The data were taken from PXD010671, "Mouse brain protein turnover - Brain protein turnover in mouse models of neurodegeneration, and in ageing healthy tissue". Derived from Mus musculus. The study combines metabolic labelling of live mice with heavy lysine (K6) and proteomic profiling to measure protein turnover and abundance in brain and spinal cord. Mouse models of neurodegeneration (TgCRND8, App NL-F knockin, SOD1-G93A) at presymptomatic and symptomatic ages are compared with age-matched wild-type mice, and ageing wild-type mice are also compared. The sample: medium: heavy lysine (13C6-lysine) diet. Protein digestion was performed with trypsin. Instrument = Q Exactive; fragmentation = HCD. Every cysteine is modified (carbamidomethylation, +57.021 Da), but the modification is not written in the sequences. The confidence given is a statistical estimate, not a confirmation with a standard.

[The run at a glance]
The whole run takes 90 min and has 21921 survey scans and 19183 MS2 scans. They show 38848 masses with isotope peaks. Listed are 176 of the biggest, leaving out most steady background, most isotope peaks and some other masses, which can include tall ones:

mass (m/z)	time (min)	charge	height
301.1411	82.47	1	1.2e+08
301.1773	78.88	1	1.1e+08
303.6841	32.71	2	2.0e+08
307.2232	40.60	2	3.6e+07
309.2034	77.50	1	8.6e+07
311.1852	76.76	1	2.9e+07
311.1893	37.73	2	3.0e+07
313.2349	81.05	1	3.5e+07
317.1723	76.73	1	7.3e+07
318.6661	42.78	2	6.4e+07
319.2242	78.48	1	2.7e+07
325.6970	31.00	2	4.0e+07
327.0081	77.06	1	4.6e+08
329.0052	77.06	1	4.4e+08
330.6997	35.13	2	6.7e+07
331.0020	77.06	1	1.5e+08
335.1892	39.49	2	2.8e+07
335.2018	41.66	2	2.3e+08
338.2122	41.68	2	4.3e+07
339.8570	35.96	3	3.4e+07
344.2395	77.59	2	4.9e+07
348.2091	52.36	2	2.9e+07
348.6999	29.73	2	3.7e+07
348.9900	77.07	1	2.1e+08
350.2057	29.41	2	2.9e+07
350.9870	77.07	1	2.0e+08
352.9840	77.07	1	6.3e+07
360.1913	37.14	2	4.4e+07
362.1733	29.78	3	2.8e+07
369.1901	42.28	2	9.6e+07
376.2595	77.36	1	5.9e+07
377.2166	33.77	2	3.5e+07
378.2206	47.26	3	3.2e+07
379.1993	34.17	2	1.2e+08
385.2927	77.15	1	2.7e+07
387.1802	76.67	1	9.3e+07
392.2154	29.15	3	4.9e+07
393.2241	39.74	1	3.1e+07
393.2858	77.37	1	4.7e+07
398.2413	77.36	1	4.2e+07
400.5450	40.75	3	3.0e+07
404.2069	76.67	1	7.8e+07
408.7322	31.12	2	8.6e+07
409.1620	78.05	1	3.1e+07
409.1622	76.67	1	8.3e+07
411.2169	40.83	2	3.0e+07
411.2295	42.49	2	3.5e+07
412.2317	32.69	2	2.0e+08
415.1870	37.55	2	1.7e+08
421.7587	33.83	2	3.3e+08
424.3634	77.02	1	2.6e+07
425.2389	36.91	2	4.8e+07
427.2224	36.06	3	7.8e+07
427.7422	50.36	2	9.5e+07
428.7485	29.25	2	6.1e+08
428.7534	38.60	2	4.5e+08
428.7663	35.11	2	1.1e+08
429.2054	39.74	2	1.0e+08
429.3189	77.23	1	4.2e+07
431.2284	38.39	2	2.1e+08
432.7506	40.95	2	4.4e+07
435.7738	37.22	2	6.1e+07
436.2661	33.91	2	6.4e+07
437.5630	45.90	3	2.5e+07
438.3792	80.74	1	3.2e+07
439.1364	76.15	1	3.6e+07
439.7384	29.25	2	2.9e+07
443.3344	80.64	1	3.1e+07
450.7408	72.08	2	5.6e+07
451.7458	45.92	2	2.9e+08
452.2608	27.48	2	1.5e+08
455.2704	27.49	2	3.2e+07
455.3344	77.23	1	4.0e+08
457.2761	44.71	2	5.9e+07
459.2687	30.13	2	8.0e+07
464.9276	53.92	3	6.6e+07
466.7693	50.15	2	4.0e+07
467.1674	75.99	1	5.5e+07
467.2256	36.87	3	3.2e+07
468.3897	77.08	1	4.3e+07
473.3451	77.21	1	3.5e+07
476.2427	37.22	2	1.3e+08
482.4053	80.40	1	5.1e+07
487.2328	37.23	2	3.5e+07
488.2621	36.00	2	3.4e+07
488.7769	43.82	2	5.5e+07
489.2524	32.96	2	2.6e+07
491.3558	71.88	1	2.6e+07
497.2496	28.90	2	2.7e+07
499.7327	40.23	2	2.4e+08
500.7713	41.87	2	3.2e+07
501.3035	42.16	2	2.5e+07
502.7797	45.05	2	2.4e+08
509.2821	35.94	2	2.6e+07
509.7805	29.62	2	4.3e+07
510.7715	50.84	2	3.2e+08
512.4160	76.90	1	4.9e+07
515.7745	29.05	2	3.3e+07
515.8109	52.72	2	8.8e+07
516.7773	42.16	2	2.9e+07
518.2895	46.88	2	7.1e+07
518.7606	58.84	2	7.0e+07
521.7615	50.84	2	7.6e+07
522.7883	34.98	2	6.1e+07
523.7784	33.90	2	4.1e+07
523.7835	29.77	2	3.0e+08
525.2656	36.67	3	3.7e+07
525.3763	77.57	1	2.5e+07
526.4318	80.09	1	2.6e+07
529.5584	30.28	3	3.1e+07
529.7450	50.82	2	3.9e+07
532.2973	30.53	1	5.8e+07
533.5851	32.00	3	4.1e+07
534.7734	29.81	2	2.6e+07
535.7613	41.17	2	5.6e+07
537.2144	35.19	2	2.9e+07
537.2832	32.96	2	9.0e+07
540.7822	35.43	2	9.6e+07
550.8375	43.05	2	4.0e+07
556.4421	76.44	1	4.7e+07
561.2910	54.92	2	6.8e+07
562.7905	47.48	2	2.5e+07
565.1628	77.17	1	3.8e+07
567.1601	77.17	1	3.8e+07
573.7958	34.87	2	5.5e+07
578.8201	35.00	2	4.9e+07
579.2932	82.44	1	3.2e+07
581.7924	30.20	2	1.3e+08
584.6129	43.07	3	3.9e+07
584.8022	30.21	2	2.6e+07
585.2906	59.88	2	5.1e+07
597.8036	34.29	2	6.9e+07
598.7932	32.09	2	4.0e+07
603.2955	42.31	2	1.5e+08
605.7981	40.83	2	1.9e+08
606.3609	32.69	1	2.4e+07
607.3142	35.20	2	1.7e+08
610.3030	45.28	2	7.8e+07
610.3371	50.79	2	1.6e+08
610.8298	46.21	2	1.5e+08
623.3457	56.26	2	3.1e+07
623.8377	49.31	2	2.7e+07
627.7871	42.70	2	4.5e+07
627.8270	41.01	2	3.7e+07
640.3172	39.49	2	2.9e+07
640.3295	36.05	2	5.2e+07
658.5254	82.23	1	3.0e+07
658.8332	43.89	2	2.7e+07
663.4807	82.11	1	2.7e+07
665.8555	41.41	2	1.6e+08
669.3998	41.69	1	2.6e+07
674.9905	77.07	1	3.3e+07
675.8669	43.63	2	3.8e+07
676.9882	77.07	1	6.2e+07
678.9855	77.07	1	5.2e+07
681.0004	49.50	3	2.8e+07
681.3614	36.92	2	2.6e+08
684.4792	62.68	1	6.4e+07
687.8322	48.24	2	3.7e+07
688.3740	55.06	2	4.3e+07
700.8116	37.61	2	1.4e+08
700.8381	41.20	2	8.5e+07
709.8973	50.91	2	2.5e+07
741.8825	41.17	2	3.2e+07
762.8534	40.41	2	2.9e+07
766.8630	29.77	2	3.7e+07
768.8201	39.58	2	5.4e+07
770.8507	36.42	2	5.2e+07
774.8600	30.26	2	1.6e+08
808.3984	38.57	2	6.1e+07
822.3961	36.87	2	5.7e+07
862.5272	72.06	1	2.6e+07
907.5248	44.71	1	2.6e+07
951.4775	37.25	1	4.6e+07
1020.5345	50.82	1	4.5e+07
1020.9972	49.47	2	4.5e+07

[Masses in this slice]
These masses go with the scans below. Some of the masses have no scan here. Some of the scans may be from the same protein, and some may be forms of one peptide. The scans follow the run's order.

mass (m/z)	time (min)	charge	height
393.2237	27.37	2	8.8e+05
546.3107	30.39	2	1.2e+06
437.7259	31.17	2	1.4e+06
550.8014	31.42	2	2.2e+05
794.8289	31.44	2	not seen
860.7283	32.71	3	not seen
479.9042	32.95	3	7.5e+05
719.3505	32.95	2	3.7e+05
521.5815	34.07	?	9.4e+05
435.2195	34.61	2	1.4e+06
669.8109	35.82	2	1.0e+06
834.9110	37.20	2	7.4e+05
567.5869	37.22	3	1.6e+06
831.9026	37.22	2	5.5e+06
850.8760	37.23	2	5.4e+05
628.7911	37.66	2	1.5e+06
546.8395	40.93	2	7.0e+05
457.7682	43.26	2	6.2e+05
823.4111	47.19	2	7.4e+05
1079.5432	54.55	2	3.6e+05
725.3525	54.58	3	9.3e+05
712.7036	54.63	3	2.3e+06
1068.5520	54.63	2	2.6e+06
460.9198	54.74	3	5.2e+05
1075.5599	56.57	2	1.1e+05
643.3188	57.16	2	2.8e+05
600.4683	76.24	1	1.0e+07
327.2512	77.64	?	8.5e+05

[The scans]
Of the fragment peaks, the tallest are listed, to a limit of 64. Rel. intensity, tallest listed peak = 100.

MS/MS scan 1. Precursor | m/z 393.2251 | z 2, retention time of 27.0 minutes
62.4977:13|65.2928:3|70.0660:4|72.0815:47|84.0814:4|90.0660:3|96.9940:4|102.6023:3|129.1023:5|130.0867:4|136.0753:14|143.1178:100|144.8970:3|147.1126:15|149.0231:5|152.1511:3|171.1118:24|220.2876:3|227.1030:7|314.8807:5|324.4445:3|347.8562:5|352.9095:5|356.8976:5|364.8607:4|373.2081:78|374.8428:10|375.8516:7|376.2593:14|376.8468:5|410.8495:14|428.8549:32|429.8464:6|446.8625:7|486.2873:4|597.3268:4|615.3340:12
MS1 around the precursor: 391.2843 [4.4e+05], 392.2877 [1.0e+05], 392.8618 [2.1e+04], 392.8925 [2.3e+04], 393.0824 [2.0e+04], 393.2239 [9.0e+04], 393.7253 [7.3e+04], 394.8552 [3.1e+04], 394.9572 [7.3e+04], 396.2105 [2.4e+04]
Match: AVEIPEK, probable, 95%
Matched peaks: 143.1178 is a2; 373.2081 is y3; 72.0815 is imm V; 171.1118 is b2; 147.1126 is y1; 615.3340 is y5; 227.1030 is int. PE; 129.1023 is y1-H2O; 597.3268 is y5-H2O; 486.2873 is y4; 84.0814 is imm K-NH3; 130.0867 is y1-NH3; 70.0660 is imm P

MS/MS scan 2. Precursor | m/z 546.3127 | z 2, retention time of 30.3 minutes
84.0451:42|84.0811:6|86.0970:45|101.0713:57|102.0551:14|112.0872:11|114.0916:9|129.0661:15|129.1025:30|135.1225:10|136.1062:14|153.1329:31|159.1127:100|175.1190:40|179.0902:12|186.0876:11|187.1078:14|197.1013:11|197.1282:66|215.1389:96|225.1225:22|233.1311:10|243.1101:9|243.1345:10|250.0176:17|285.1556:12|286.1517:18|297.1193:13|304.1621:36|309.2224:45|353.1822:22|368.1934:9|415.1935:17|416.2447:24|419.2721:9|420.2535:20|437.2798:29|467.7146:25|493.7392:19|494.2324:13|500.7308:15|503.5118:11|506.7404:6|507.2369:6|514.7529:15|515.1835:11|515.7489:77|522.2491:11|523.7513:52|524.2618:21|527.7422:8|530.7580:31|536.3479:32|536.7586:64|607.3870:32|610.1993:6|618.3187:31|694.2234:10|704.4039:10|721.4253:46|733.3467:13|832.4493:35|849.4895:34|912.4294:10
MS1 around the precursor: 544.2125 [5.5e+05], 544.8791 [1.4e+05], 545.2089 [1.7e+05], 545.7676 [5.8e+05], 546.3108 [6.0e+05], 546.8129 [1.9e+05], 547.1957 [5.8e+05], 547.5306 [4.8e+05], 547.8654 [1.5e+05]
Match: EIQNAVQGVK[Label:13C(6)], secure, 99%
Matched peaks: 215.1389 is a2; 101.0713 is imm Q; 721.4253 is y7; 86.0970 is imm L/I; 309.2224 is y3; 84.0451 is imm E-H2O; 832.4493 is y8-NH3; 849.4895 is y8; 536.3479 is y5; 607.3870 is y6; 153.1329 is y1; 437.2798 is y4; 225.1225 is b2-H2O; 353.1822 is b3-H2O; 420.2535 is y4-NH3; 102.0551 is a1; 136.1062 is y1-NH3; 285.1556 is int. NAV; 243.1345 is b2; 704.4039 is y7-NH3; 135.1225 is y1-H2O; 419.2721 is y4-H2O

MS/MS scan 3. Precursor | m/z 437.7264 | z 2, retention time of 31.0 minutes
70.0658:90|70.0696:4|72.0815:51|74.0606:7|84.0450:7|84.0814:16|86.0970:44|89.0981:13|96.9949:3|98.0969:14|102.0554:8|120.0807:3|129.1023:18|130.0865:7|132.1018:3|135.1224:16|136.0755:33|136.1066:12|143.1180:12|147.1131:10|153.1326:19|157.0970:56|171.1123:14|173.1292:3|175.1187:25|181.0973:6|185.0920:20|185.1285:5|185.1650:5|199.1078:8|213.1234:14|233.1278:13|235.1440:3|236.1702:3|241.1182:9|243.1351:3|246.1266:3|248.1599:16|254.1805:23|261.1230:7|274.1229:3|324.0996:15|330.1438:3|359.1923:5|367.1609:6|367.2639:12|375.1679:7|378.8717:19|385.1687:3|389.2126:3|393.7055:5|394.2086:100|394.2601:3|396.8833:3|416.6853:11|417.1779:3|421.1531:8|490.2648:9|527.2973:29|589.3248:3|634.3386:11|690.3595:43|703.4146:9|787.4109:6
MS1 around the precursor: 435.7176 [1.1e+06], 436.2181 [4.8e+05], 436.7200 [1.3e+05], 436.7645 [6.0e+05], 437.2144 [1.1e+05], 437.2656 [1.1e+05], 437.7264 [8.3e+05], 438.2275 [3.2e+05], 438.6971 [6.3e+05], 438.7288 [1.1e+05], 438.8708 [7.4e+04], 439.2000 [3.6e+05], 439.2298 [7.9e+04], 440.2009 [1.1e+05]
Match: SPYCITK[Label:13C(6)], secure, 99%
Matched peaks: 394.2086 is y6(2+); 70.0658 is imm P; 157.0970 is a2; 86.0970 is imm L/I; 690.3595 is y5; 136.0755 is imm Y; 527.2973 is y4; 254.1805 is y2; 185.0920 is b2; 153.1326 is y1; 135.1224 is y1-H2O; 324.0996 is int. YC; 233.1278 is int. PY-CO; 136.1066 is y1-NH3; 367.2639 is y3; 421.1531 is int. PYC; 74.0606 is imm T; 375.1679 is int. CIT; 261.1230 is int. PY; 787.4109 is y6; 246.1266 is int. CI-CO; 274.1229 is int. CI; 236.1702 is y2-H2O; 330.1438 is b3-H2O

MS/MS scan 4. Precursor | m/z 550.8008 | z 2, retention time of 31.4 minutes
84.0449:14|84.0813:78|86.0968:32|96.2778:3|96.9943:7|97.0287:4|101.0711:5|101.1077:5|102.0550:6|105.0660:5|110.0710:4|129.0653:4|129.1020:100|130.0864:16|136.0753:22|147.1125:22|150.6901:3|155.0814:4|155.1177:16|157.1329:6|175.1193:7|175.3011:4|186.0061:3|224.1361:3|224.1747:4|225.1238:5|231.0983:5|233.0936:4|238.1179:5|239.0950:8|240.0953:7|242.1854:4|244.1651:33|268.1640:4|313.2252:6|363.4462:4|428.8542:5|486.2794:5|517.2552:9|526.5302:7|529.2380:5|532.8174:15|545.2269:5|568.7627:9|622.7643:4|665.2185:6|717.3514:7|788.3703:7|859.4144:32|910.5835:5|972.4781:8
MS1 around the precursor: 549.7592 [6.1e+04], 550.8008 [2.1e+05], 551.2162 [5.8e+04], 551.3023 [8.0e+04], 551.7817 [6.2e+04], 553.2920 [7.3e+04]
Match: KLAAAEGSEPK, secure, 99%
Matched peaks: 129.1020 is y1-H2O; 84.0813 is imm K-NH3; 244.1651 is y2; 86.0968 is imm L/I; 859.4144 is y9; 147.1125 is y1; 130.0864 is y1-NH3; 84.0449 is imm E-H2O; 517.2552 is y5; 788.3703 is y8; 717.3514 is y7; 313.2252 is b3; 102.0550 is imm E; 101.1077 is a1; 242.1854 is b2; 224.1747 is b2-H2O

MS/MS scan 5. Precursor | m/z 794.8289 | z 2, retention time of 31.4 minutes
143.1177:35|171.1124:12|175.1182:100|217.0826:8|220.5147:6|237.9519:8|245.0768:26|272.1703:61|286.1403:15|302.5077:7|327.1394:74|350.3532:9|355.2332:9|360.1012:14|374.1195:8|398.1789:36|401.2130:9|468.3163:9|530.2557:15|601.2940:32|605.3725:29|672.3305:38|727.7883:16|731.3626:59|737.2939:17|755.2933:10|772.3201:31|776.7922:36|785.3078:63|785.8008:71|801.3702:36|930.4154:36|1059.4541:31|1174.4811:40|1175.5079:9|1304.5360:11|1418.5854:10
Match: GLDEDEEEAAEEPR, secure, 99%
Matched peaks: 175.1182 is y1; 272.1703 is y2; 1174.4811 is y10; 672.3305 is y6; 930.4154 is y8; 801.3702 is y7; 143.1177 is a2; 601.2940 is y5; 1059.4541 is y9; 245.0768 is int. DE; 286.1403 is b3; 530.2557 is y4; 360.1012 is int. DED; 171.1124 is b2; 401.2130 is y3; 374.1195 is int. EDE; 217.0826 is int. DE-CO

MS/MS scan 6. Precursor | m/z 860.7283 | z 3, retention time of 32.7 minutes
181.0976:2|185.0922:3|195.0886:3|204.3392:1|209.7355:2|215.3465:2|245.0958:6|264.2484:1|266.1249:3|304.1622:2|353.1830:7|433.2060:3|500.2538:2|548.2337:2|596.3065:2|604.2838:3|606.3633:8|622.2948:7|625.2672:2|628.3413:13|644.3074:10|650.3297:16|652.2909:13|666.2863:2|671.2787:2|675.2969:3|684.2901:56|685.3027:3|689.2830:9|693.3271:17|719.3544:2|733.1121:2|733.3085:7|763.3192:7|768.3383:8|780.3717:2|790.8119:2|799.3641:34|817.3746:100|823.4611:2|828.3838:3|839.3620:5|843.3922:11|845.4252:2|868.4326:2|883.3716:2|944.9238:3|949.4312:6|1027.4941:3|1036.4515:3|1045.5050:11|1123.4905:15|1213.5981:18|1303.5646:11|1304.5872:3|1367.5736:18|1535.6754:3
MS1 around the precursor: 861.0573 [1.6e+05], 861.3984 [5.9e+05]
Match: GHAPSTAAPAPSPAPM[Oxidation]SSSVQSDEER, secure, 99%
Matched peaks: 684.2901 is y12(2+); 1367.5736 is y12; 1213.5981 is b14; 693.3271 is b8; 1123.4905 is y10; 652.2909 is y12-CH4SO(2+); 1045.5050 is b12; 768.3383 is y14(2+); 353.1830 is int. PAPS; 622.2948 is b7; 763.3192 is y6; 949.4312 is y8; 266.1249 is b3; 604.2838 is b7-H2O; 1036.4515 is y9; 433.2060 is y3; 1535.6754 is y14; 195.0886 is b2; 1027.4941 is b12-H2O; 675.2969 is y12-H2O(2+); 304.1622 is y2; 548.2337 is y4

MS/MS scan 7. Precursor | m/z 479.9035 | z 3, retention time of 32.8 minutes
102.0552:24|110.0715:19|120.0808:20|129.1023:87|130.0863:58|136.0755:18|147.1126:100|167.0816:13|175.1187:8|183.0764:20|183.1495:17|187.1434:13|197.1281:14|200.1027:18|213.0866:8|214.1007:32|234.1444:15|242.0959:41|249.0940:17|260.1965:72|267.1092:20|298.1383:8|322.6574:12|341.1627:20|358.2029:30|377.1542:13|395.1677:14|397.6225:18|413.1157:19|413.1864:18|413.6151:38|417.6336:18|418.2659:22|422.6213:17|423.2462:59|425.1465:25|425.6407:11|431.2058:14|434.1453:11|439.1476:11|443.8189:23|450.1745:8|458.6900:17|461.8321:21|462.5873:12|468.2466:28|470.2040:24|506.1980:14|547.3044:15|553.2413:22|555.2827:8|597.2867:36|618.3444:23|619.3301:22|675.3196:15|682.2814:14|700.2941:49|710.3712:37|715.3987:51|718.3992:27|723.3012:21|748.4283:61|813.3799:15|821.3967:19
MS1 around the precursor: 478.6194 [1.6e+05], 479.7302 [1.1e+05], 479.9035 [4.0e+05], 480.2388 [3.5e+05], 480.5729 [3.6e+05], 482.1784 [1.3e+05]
Match: AQEHQEPAESALK, secure, 99%
Matched peaks: 147.1126 is y1; 129.1023 is y1-H2O; 260.1965 is y2; 130.0863 is y1-NH3; 715.3987 is y7; 358.2029 is y7(2+); 102.0552 is imm E; 618.3444 is y6; 418.2659 is y4; 723.3012 is b6; 183.0764 is b2-NH3; 110.0715 is imm H; 200.1027 is b2; 675.3196 is y12-NH3(2+); 547.3044 is y5; 395.1677 is int. QEH; 377.1542 is int. QEH-H2O; 555.2827 is y10(2+); 298.1383 is int. EPA

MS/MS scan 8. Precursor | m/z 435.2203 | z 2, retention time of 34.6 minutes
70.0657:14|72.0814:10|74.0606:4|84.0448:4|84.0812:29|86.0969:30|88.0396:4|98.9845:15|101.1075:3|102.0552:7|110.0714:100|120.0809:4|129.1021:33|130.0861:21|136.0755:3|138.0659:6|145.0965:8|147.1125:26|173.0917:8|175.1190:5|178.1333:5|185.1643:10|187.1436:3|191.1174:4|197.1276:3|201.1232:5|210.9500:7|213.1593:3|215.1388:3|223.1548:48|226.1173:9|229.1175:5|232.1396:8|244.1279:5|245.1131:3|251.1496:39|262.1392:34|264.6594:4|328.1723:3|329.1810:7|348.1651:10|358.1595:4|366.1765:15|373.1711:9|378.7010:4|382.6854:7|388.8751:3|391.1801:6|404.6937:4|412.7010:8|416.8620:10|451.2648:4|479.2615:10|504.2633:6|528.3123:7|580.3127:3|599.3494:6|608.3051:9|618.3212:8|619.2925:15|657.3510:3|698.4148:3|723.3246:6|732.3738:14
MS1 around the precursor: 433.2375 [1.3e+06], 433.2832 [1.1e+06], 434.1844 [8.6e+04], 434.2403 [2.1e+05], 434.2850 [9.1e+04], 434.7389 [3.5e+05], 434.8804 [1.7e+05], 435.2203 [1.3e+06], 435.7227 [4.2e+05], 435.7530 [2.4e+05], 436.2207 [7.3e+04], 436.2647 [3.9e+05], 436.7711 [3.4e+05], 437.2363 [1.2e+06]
Match: HLDIEDK, secure, 99%
Matched peaks: 110.0714 is imm H; 223.1548 is a2; 251.1496 is b2; 262.1392 is y2; 129.1021 is y1-H2O; 86.0969 is imm L/I; 84.0812 is imm K-NH3; 147.1125 is y1; 130.0861 is y1-NH3; 619.2925 is y5; 366.1765 is b3; 732.3738 is y6; 348.1651 is b3-H2O; 479.2615 is b4; 608.3051 is b5; 373.1711 is y3-H2O; 102.0552 is imm E; 504.2633 is y4; 723.3246 is b6; 391.1801 is y3; 229.1175 is int. LD; 244.1279 is y2-H2O; 201.1232 is int. LD-CO; 451.2648 is a4; 358.1595 is int. DIE; 84.0448 is imm E-H2O; 88.0396 is imm D; 101.1075 is imm K; 245.1131 is y2-NH3

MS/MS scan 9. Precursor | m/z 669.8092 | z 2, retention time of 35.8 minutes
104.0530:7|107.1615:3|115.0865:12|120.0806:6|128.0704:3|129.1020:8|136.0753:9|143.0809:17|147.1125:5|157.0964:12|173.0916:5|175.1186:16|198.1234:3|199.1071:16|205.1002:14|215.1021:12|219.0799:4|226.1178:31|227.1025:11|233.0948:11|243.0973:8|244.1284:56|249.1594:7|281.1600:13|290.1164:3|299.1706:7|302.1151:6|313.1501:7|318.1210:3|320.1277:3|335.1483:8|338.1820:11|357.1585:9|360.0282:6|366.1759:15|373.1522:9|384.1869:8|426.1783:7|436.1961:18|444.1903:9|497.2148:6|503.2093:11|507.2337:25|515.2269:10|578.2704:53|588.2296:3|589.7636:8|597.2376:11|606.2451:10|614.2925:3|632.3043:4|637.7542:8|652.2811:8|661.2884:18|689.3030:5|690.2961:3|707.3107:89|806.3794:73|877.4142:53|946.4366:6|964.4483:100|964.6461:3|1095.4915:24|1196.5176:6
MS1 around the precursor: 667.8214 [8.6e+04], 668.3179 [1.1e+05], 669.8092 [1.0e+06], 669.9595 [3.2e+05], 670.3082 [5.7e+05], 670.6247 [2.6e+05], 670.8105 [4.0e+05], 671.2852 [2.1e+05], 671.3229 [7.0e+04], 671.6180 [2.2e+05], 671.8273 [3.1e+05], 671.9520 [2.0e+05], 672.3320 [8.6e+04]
Match: AATMSAVEAATCR, secure, 99%
Matched peaks: 964.4483 is y9; 707.3107 is y6; 806.3794 is y7; 244.1284 is b3; 877.4142 is y8; 578.2704 is y5; 226.1178 is b3-H2O; 507.2337 is y4; 1095.4915 is y10; 436.1961 is y3; 661.2884 is precursor-NH3(2+); 143.0809 is b2; 175.1186 is y1; 205.1002 is int. TM-CO; 115.0865 is a2; 233.0948 is int. TM; 515.2269 is b6-H2O; 444.1903 is b5-H2O; 357.1585 is b4-H2O; 589.7636 is y11-H2O(2+); 335.1483 is y2; 104.0530 is imm M; 946.4366 is y9-H2O; 302.1151 is int. TMS-H2O; 689.3030 is y6-H2O; 173.0916 is int. AT; 632.3043 is b7; 219.0799 is int. MS; 320.1277 is int. TMS; 318.1210 is y2-NH3; 614.2925 is b7-H2O; 290.1164 is int. MSA

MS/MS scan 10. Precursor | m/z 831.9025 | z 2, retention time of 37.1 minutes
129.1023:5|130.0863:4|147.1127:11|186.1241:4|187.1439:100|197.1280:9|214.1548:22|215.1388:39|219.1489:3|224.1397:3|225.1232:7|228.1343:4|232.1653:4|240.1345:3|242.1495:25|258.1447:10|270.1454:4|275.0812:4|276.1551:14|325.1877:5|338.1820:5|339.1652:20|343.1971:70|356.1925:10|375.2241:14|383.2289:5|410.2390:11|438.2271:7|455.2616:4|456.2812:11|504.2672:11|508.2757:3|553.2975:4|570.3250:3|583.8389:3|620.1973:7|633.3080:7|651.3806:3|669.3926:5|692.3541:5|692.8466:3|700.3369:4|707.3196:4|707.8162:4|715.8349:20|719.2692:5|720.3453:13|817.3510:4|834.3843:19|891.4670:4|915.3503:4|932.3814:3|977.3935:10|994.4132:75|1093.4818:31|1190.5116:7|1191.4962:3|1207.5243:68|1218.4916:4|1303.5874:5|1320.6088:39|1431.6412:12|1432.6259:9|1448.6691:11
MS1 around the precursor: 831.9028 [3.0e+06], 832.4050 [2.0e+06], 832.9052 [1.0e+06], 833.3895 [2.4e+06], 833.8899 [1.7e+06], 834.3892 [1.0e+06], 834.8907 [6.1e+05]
Match: TIQLNVCNSEEVEK, secure, 99%
Matched peaks: 187.1439 is a2; 994.4132 is y8; 343.1971 is b3; 1207.5243 is y10; 215.1388 is b2; 1320.6088 is y11; 1093.4818 is y9; 242.1495 is int. IQ; 214.1548 is int. IQ-CO; 715.8349 is y12-H2O(2+); 834.3843 is y7; 276.1551 is y2; 375.2241 is y3; 720.3453 is y6; 1431.6412 is y12-NH3; 1448.6691 is y12; 147.1127 is y1; 504.2672 is y4; 456.2812 is b4; 356.1925 is int. QLN; 258.1447 is y2-H2O; 977.3935 is y8-NH3; 197.1280 is b2-H2O; 633.3080 is y5; 129.1023 is y1-H2O; 669.3926 is b6; 325.1877 is b3-H2O; 1303.5874 is y11-NH3; 228.1343 is int. LN; 455.2616 is int. QLNV; 553.2975 is b5-NH3; 817.3510 is y7-NH3; 130.0863 is y1-NH3; 275.0812 is int. CN; 570.3250 is b5; 651.3806 is b6-H2O

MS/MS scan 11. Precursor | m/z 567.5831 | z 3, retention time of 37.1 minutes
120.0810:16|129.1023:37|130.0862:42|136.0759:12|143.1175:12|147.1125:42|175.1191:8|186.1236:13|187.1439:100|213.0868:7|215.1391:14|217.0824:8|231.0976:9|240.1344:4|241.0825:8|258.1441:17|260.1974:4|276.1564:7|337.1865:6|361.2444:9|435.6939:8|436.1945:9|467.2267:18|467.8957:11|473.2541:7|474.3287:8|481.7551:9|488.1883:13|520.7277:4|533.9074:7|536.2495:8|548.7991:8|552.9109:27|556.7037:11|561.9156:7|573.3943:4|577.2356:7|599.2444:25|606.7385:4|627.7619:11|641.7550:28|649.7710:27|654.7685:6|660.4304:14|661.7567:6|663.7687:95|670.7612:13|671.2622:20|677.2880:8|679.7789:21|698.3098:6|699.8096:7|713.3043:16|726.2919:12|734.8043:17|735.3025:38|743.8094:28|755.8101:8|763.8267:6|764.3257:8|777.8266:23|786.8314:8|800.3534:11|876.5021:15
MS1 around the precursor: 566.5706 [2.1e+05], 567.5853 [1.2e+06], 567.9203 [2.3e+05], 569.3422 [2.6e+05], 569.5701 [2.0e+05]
Match: TIQLNVCNSEEVEK and a calcium ion in place of two protons (+37.947 Da), position not fixed by the fragments, uncertain, 40%
Matched peaks: 187.1439 is a2; 130.0862 is y1-NH3; 147.1125 is y1; 735.3025 is y12-NH3(2+); 129.1023 is y1-H2O; 743.8094 is y12(2+); 679.7789 is y11(2+); 671.2622 is y5; 734.8043 is y12-H2O(2+); 258.1441 is y2-H2O; 215.1391 is b2; 488.1883 is int. NVCN; 800.3534 is y13(2+); 533.9074 is y13(3+); 561.9156 is precursor-NH3(3+); 276.1564 is y2

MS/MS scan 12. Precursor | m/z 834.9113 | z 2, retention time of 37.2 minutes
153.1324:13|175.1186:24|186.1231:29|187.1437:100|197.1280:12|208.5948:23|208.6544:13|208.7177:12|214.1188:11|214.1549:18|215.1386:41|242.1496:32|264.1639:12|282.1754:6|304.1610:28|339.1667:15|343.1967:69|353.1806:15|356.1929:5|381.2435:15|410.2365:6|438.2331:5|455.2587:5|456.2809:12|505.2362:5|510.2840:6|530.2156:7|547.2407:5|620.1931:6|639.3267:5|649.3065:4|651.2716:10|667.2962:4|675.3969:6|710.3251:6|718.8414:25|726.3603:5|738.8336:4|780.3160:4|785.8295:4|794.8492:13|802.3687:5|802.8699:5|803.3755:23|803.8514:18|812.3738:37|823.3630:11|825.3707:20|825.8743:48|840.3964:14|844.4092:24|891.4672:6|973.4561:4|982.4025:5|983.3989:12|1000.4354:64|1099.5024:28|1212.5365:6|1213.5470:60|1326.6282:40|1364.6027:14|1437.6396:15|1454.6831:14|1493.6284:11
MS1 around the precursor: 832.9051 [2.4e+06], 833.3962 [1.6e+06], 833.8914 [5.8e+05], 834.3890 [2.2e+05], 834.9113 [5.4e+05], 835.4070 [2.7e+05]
Compared with scan 10, this peptide measures about 6.02 Da heavier. The peaks in common include scan 10's b2, b3 and b4. Moved by the same mass: that scan's y1 to 153.1324, y2 to 282.1754, y3 to 381.2435, y4 to 510.2840, y5 to 639.3267.
Match: TIQLNVCNSEEVEK[Label:13C(6)], secure, 99%
Matched peaks: 187.1437 is a2; 343.1967 is b3; 1000.4354 is y8; 1213.5470 is y10; 215.1386 is b2; 1326.6282 is y11; 242.1496 is int. IQ; 186.1231 is int. NV-CO; 1099.5024 is y9; 718.8414 is y12-H2O(2+); 214.1549 is int. IQ-CO; 381.2435 is y3; 840.3964 is y7; 1454.6831 is y12; 153.1324 is y1; 197.1280 is b2-H2O; 264.1639 is y2-H2O; 456.2809 is b4; 983.3989 is y8-NH3; 214.1188 is int. NV; 282.1754 is y2; 510.2840 is y4; 726.3603 is y6; 356.1929 is int. QLN; 639.3267 is y5; 455.2587 is int. QLNV

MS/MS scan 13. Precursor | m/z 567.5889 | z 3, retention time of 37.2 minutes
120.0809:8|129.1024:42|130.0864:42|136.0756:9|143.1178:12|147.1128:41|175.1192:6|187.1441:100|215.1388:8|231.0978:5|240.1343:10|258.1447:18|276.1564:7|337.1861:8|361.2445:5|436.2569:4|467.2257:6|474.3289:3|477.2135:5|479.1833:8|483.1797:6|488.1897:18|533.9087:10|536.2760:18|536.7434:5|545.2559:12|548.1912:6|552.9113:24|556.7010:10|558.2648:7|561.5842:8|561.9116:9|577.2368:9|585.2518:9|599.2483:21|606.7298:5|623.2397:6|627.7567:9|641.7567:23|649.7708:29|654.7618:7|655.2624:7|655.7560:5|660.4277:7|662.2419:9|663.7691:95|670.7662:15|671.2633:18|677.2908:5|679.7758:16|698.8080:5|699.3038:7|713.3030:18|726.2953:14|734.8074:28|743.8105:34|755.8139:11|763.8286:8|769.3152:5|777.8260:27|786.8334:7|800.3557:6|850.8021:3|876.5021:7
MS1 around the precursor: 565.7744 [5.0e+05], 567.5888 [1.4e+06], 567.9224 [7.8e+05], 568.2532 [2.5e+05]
Against scan 10, the neutral mass is about 37.95 Da heavier. The peaks in common include that scan's b2, y1 and y2. Moved by the same mass: that scan's y5 to 671.2633.
Match: TIQLNVCNSEEVEK, carrying a potassium ion in place of a proton (+37.956 Da) at an undetermined site, probable, 90%
Matched peaks: 187.1441 is a2; 129.1024 is y1-H2O; 130.0864 is y1-NH3; 147.1128 is y1; 743.8105 is y12(2+); 734.8074 is y12-H2O(2+); 258.1447 is y2-H2O; 488.1897 is int. NVCN; 671.2633 is y5; 679.7758 is y11(2+); 533.9087 is y13(3+); 561.9116 is precursor-NH3(3+); 215.1388 is b2; 561.5842 is precursor-H2O(3+); 276.1564 is y2; 800.3557 is y13(2+); 623.2397 is y10(2+)

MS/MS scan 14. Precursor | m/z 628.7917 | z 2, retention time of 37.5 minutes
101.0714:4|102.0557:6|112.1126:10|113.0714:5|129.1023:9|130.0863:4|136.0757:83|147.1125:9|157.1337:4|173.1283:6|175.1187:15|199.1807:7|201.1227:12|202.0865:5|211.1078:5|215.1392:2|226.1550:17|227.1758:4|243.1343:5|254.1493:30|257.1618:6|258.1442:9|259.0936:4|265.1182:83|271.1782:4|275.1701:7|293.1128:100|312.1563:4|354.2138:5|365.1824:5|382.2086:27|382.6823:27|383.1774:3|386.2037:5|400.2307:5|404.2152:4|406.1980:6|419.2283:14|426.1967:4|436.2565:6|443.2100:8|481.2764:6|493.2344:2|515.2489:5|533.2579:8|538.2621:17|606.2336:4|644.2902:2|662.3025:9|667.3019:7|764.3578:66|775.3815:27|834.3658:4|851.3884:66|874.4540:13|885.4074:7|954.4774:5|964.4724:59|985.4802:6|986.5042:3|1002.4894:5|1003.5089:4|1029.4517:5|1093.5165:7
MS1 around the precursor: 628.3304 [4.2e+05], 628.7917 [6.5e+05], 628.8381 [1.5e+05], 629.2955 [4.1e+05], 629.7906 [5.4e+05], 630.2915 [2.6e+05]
Match: YEISPEAYER, secure, 99%
Matched peaks: 293.1128 is b2; 136.0757 is imm Y; 265.1182 is a2; 851.3884 is y7; 764.3578 is y6; 964.4724 is y8; 382.6823 is y6(2+); 538.2621 is y4; 175.1187 is y1; 201.1227 is int. IS; 1093.5165 is y9; 667.3019 is y5; 102.0557 is imm E; 406.1980 is b3; 173.1283 is int. IS-CO; 243.1343 is int. EI; 834.3658 is y7-NH3; 426.1967 is y7(2+); 215.1392 is int. EI-CO; 493.2344 is b4

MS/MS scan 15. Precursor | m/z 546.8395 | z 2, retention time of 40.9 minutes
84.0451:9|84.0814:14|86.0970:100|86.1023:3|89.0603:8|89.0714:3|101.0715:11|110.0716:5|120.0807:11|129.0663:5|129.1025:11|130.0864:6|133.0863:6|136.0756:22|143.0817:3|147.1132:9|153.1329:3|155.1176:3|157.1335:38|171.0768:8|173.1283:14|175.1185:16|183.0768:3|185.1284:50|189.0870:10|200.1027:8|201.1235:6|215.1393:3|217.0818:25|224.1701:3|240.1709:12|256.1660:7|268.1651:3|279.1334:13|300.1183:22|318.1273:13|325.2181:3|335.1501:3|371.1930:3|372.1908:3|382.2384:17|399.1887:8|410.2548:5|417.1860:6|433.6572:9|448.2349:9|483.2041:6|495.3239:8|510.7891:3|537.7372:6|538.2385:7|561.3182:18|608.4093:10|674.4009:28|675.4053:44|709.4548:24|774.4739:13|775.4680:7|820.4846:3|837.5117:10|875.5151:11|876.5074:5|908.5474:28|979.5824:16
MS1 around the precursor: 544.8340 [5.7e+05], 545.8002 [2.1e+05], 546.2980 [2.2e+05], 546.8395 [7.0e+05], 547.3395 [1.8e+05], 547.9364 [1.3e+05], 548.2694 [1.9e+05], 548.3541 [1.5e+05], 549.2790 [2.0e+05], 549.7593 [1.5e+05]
Match: IAAQTLLGTAK[Label:13C(6)], secure, 99%
Matched peaks: 86.0970 is imm L/I; 185.1284 is b2; 157.1335 is a2; 908.5474 is y9; 709.4548 is y7; 382.2384 is y4; 979.5824 is y10; 101.0715 is imm Q; 608.4093 is y6; 837.5117 is y8; 84.0451 is imm Q-NH3; 495.3239 is y5; 200.1027 is int. AQ; 256.1660 is b3; 410.2548 is y8-H2O(2+); 153.1329 is y1; 820.4846 is y8-NH3; 325.2181 is y3; 143.0817 is int. AA; 372.1908 is int. AAQT; 215.1393 is int. TL; 224.1701 is y2

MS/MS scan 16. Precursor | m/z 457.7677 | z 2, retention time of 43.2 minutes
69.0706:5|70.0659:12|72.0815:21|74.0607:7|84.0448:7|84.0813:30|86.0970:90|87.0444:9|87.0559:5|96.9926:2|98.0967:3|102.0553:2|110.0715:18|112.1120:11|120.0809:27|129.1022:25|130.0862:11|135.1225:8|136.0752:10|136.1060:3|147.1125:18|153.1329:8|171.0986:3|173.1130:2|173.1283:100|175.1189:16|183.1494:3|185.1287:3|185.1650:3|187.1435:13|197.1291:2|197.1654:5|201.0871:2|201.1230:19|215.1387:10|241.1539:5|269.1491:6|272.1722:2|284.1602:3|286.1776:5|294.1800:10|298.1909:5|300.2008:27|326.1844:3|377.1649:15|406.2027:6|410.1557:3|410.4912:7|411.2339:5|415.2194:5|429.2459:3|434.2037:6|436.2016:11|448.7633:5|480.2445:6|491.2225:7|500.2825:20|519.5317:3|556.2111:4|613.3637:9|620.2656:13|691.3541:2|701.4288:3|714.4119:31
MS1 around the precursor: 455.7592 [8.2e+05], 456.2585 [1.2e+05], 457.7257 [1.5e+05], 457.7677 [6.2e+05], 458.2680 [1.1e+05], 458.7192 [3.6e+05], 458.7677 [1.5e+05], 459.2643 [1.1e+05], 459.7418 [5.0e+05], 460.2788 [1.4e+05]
Match: SLTIAEFK[Label:13C(6)], secure, 99%
Matched peaks: 173.1283 is a2; 86.0970 is imm L/I; 714.4119 is y6; 300.2008 is y2; 120.0809 is imm F; 500.2825 is y4; 201.1230 is b2; 187.1435 is int. LT-CO; 215.1387 is int. LT; 613.3637 is y5; 153.1329 is y1; 135.1225 is y1-H2O; 84.0448 is imm E-H2O; 74.0607 is imm T; 415.2194 is int. TIAE; 448.7633 is precursor-H2O(2+); 411.2339 is y3-H2O; 286.1776 is int. TIA; 136.1060 is y1-NH3; 429.2459 is y3; 284.1602 is b3-H2O; 185.1287 is int. IA; 197.1291 is int. LT-H2O; 201.0871 is int. AE; 102.0553 is imm E

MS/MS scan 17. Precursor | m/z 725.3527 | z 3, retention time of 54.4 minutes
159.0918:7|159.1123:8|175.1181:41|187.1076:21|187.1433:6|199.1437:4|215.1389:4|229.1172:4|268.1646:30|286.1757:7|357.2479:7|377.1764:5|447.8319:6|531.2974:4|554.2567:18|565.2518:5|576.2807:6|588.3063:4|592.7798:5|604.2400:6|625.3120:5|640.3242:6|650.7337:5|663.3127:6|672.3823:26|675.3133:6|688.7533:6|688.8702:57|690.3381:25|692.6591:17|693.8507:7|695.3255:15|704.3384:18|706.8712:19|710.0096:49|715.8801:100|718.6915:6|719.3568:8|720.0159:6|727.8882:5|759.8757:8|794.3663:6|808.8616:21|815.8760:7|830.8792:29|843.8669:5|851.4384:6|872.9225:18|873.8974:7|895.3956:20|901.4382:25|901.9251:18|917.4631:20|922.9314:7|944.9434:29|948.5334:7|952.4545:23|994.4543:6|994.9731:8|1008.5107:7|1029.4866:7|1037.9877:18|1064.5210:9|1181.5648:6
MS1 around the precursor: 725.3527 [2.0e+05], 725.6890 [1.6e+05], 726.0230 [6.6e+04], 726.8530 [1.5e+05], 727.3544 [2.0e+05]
Match: VSVVEPGNFIAATSLYSPER with a calcium ion in place of two protons (+37.947 Da) (unlocalised), uncertain, 40%
Matched peaks: 175.1181 is y1; 268.1646 is b3-H2O; 944.9434 is y17(2+); 952.4545 is y8; 187.1076 is b2; 895.3956 is y16(2+); 1037.9877 is y19(2+); 159.1123 is a2; 719.3568 is precursor-H2O(3+); 286.1757 is b3; 1029.4866 is y19-NH3(2+); 851.4384 is y7

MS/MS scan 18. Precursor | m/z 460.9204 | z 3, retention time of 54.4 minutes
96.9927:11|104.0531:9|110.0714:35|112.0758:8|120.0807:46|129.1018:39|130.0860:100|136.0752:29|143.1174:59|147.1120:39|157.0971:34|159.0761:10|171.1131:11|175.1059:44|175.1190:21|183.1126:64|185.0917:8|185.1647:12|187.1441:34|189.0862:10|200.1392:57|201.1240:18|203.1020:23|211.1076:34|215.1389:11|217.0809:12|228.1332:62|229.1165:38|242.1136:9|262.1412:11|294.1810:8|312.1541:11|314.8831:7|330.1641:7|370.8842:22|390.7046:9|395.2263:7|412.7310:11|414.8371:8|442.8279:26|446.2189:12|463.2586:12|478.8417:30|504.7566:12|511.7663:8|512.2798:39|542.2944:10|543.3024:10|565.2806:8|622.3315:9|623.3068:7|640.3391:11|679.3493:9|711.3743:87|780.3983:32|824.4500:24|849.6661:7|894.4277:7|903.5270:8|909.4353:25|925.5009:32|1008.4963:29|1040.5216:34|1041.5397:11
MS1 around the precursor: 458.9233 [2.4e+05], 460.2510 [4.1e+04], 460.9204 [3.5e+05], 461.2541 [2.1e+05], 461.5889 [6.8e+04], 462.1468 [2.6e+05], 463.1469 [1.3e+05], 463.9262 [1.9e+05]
Match: LNLDTLAQHLDK, secure, 99%
Matched peaks: 130.0860 is y1-NH3; 711.3743 is y6; 228.1332 is b2; 200.1392 is a2; 147.1120 is y1; 512.2798 is y4; 129.1018 is y1-H2O; 229.1165 is int. LD; 110.0714 is imm H; 211.1076 is b2-NH3; 187.1441 is int. TL-CO; 1040.5216 is y9; 925.5009 is y8; 824.4500 is y7; 201.1240 is int. LD-CO; 463.2586 is y8(2+); 217.0809 is int. DT; 312.1541 is y5-NH3(2+); 262.1412 is y2; 412.7310 is y7(2+); 215.1389 is int. TL; 640.3391 is y5; 189.0862 is int. DT-CO; 622.3315 is y5-H2O; 511.7663 is y9-H2O(2+); 330.1641 is int. LDT; 623.3068 is y5-NH3

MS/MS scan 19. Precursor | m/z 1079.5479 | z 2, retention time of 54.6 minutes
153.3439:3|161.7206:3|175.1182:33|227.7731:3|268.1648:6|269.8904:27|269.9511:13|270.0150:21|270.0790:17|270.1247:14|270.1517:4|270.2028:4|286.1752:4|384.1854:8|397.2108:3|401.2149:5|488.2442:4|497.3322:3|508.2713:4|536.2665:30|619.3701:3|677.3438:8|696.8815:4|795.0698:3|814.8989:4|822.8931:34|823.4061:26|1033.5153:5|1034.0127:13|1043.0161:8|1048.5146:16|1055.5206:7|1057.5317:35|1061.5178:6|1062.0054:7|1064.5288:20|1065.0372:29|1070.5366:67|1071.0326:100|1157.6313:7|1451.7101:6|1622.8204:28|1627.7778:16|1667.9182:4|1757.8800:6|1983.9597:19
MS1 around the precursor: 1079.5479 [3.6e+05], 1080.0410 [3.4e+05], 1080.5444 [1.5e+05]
Match: VSVVEPGNFIAATSLYSPER and a sodium ion in place of a proton (+21.982 Da), position not fixed by the fragments, uncertain, 40%
Matched peaks: 1071.0326 is precursor-NH3(2+); 1070.5366 is precursor-H2O(2+); 175.1182 is y1; 536.2665 is b5; 1622.8204 is y15; 1064.5288 is b10; 1983.9597 is b19; 384.1854 is y3-NH3; 1451.7101 is y13-NH3; 1757.8800 is b17; 268.1648 is b3-H2O; 401.2149 is y3; 286.1752 is b3; 488.2442 is y4; 508.2713 is a5

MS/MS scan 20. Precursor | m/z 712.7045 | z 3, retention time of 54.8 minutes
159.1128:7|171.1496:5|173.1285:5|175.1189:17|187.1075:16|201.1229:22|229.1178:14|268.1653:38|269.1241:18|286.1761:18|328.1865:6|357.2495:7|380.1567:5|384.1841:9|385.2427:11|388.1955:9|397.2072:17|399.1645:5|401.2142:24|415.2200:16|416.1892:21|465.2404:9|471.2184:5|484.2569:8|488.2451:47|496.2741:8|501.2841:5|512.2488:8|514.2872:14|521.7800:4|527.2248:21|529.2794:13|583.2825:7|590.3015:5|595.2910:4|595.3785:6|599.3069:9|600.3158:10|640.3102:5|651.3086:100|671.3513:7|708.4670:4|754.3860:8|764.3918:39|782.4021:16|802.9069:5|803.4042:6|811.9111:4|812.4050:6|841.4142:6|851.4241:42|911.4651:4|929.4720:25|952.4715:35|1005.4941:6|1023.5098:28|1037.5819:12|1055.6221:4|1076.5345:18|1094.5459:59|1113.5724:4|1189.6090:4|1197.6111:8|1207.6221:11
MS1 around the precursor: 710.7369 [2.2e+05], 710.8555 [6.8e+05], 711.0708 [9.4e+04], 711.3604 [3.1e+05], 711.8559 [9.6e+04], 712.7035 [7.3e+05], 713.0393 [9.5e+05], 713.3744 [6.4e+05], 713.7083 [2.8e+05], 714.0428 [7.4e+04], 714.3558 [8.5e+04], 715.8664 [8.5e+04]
Match: VSVVEPGNFIAATSLYSPER, secure, 99%
Matched peaks: 651.3086 is y5; 1094.5459 is y10; 488.2451 is y4; 851.4241 is y7; 764.3918 is y6; 268.1653 is b3-H2O; 952.4715 is y8; 1023.5098 is y9; 929.4720 is b9; 401.2142 is y3; 201.1229 is int. SL; 416.1892 is int. PGNF; 269.1241 is int. PGN; 1076.5345 is y10-H2O; 286.1761 is b3; 175.1189 is y1; 782.4021 is b8; 187.1075 is b2; 415.2200 is int. SVVE; 514.2872 is b5; 229.1178 is int. VE; 529.2794 is int. PGNFI; 385.2427 is b4; 1207.6221 is y11; 600.3158 is int. PGNFIA; 384.1841 is y3-NH3; 496.2741 is b5-H2O; 754.3860 is y14-H2O(2+); 159.1128 is a2; 357.2495 is a4; 803.4042 is y15-NH3(2+); 1005.4941 is y9-H2O; 328.1865 is int. VVE; 802.9069 is y15-H2O(2+); 173.1285 is int. SL-CO; 471.2184 is y4-NH3; 811.9111 is y15(2+); 1189.6090 is y11-H2O; 911.4651 is b9-H2O

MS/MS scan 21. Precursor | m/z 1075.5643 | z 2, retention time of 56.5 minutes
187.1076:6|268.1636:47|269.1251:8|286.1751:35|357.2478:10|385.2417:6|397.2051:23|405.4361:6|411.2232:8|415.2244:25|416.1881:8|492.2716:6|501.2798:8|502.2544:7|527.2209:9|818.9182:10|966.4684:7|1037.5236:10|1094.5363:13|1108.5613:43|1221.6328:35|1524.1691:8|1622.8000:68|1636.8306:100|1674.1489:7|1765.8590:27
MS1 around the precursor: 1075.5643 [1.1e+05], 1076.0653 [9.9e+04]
Match: VSVVEPGNFIAATSLYSPE[Methyl]R, uncertain, 40%
Matched peaks: 1636.8306 is y15; 268.1636 is b3-H2O; 1108.5613 is y10; 1221.6328 is y11; 286.1751 is b3; 1765.8590 is y16; 415.2244 is y3; 1037.5236 is y9; 357.2478 is a4; 818.9182 is y15(2+); 416.1881 is int. PGNF; 269.1251 is int. PGN; 502.2544 is y4; 187.1076 is b2; 385.2417 is b4

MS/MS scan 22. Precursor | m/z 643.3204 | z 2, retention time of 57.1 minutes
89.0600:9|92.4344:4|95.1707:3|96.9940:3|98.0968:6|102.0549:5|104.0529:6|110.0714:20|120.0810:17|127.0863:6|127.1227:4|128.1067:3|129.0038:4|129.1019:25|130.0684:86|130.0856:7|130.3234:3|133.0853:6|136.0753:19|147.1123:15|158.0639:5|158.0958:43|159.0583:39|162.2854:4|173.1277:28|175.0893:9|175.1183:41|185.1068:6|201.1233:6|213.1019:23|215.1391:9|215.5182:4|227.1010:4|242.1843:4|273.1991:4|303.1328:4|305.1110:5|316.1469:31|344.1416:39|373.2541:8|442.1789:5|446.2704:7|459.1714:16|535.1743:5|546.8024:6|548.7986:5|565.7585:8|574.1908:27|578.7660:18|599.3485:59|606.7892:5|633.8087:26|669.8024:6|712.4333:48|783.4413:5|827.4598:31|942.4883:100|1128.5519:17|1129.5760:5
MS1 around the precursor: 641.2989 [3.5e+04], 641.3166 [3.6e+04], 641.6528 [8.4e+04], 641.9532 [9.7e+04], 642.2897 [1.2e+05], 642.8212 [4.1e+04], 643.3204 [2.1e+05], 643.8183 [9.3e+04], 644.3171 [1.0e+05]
Match: [Delta:H(2)C(2)]-MWDDLPEVVR, probable, 85%
Matched peaks: 942.4883 is y8; 130.0684 is a1; 599.3485 is y5; 712.4333 is y6; 175.1183 is y1; 344.1416 is b2; 827.4598 is y7; 316.1469 is a2; 574.1908 is b4; 459.1714 is b3; 373.2541 is y3; 104.0529 is imm M; 102.0549 is imm E; 158.0639 is b1; 227.1010 is int. PE

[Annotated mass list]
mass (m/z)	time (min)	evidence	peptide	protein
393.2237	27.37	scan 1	AVEIPEK	Abhd11 (or a close relative)
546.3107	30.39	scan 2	EIQNAVQGVK[Label:13C(6)]	Clu
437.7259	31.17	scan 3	SPYCITK[Label:13C(6)]	Bdh1
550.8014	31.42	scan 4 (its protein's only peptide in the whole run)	KLAAAEGSEPK	Ppp1r2 (rests on one peptide)
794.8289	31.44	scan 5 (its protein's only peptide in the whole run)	GLDEDEEEAAEEPR	Inafm2 (rests on one peptide)
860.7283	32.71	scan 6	GHAPSTAAPAPSPAPM[Oxidation]SSSVQSDEER	Tmem163
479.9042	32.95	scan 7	AQEHQEPAESALK	Coq3
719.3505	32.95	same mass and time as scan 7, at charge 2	AQEHQEPAESALK	Coq3
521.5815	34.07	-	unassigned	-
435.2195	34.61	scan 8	HLDIEDK	Chchd3
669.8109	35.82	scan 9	AATMSAVEAATCR	Pycr3
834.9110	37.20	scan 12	TIQLNVCNSEEVEK[Label:13C(6)]	Bdh1
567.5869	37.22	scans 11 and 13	TIQLNVCNSEEVEK, carrying a potassium ion in place of a proton (+37.956 Da) at an undetermined site	Bdh1
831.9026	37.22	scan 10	TIQLNVCNSEEVEK	Bdh1
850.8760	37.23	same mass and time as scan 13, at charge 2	TIQLNVCNSEEVEK plus a potassium ion in place of a proton (+37.956 Da), site not determined	Bdh1
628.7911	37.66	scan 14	YEISPEAYER	Tbcb
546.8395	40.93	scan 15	IAAQTLLGTAK[Label:13C(6)]	Pycr3
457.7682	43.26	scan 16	SLTIAEFK[Label:13C(6)]	Tbcb
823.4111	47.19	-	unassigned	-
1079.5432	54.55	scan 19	VSVVEPGNFIAATSLYSPER with a sodium ion in place of a proton (+21.982 Da); the site is not settled (only a guess)	Bdh1, if the peptide is right
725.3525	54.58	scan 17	VSVVEPGNFIAATSLYSPER, carrying a calcium ion in place of two protons (+37.947 Da) at an undetermined site (only a guess)	Bdh1, if the peptide is right
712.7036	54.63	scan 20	VSVVEPGNFIAATSLYSPER	Bdh1
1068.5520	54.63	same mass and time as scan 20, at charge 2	VSVVEPGNFIAATSLYSPER	Bdh1
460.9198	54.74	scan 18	LNLDTLAQHLDK	Abhd11
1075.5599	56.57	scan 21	VSVVEPGNFIAATSLYSPE[Methyl]R (only a guess)	Bdh1, if the peptide is right
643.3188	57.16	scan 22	[Delta:H(2)C(2)]-MWDDLPEVVR	Bdh1
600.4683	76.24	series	likely an ethoxylated polymer, one of a series with steps of C2H4O	-
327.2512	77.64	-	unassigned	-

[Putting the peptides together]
- Scans 1 and 18: 2 peptides of sn-1-specific diacylglycerol lipase ABHD11 (Abhd11, Q8K4F5). These scans cover residues 178-184 and 226-237 of its 307 residues. 1 of the peptides could also come from a close relative.
- Scans 3, 10, 12, 13, 20 and 22: 4 peptides of D-beta-hydroxybutyrate dehydrogenase, mitochondrial (Bdh1, Q80XN0). These scans cover residues 109-122, 206-212, 233-252 and 260-269 of its 343 residues. Scans 11, 17, 19 and 21 may belong here too.
- Scans 9 and 15: 2 peptides of Pyrroline-5-carboxylate reductase 3 (Pycr3, Q9DCC4). These scans cover residues 208-218 and 255-267 of its 274 residues.
- Scans 14 and 16: 2 peptides of Tubulin-folding cofactor B (Tbcb, Q9D1E6). These scans cover residues 31-38 and 107-116 of its 244 residues.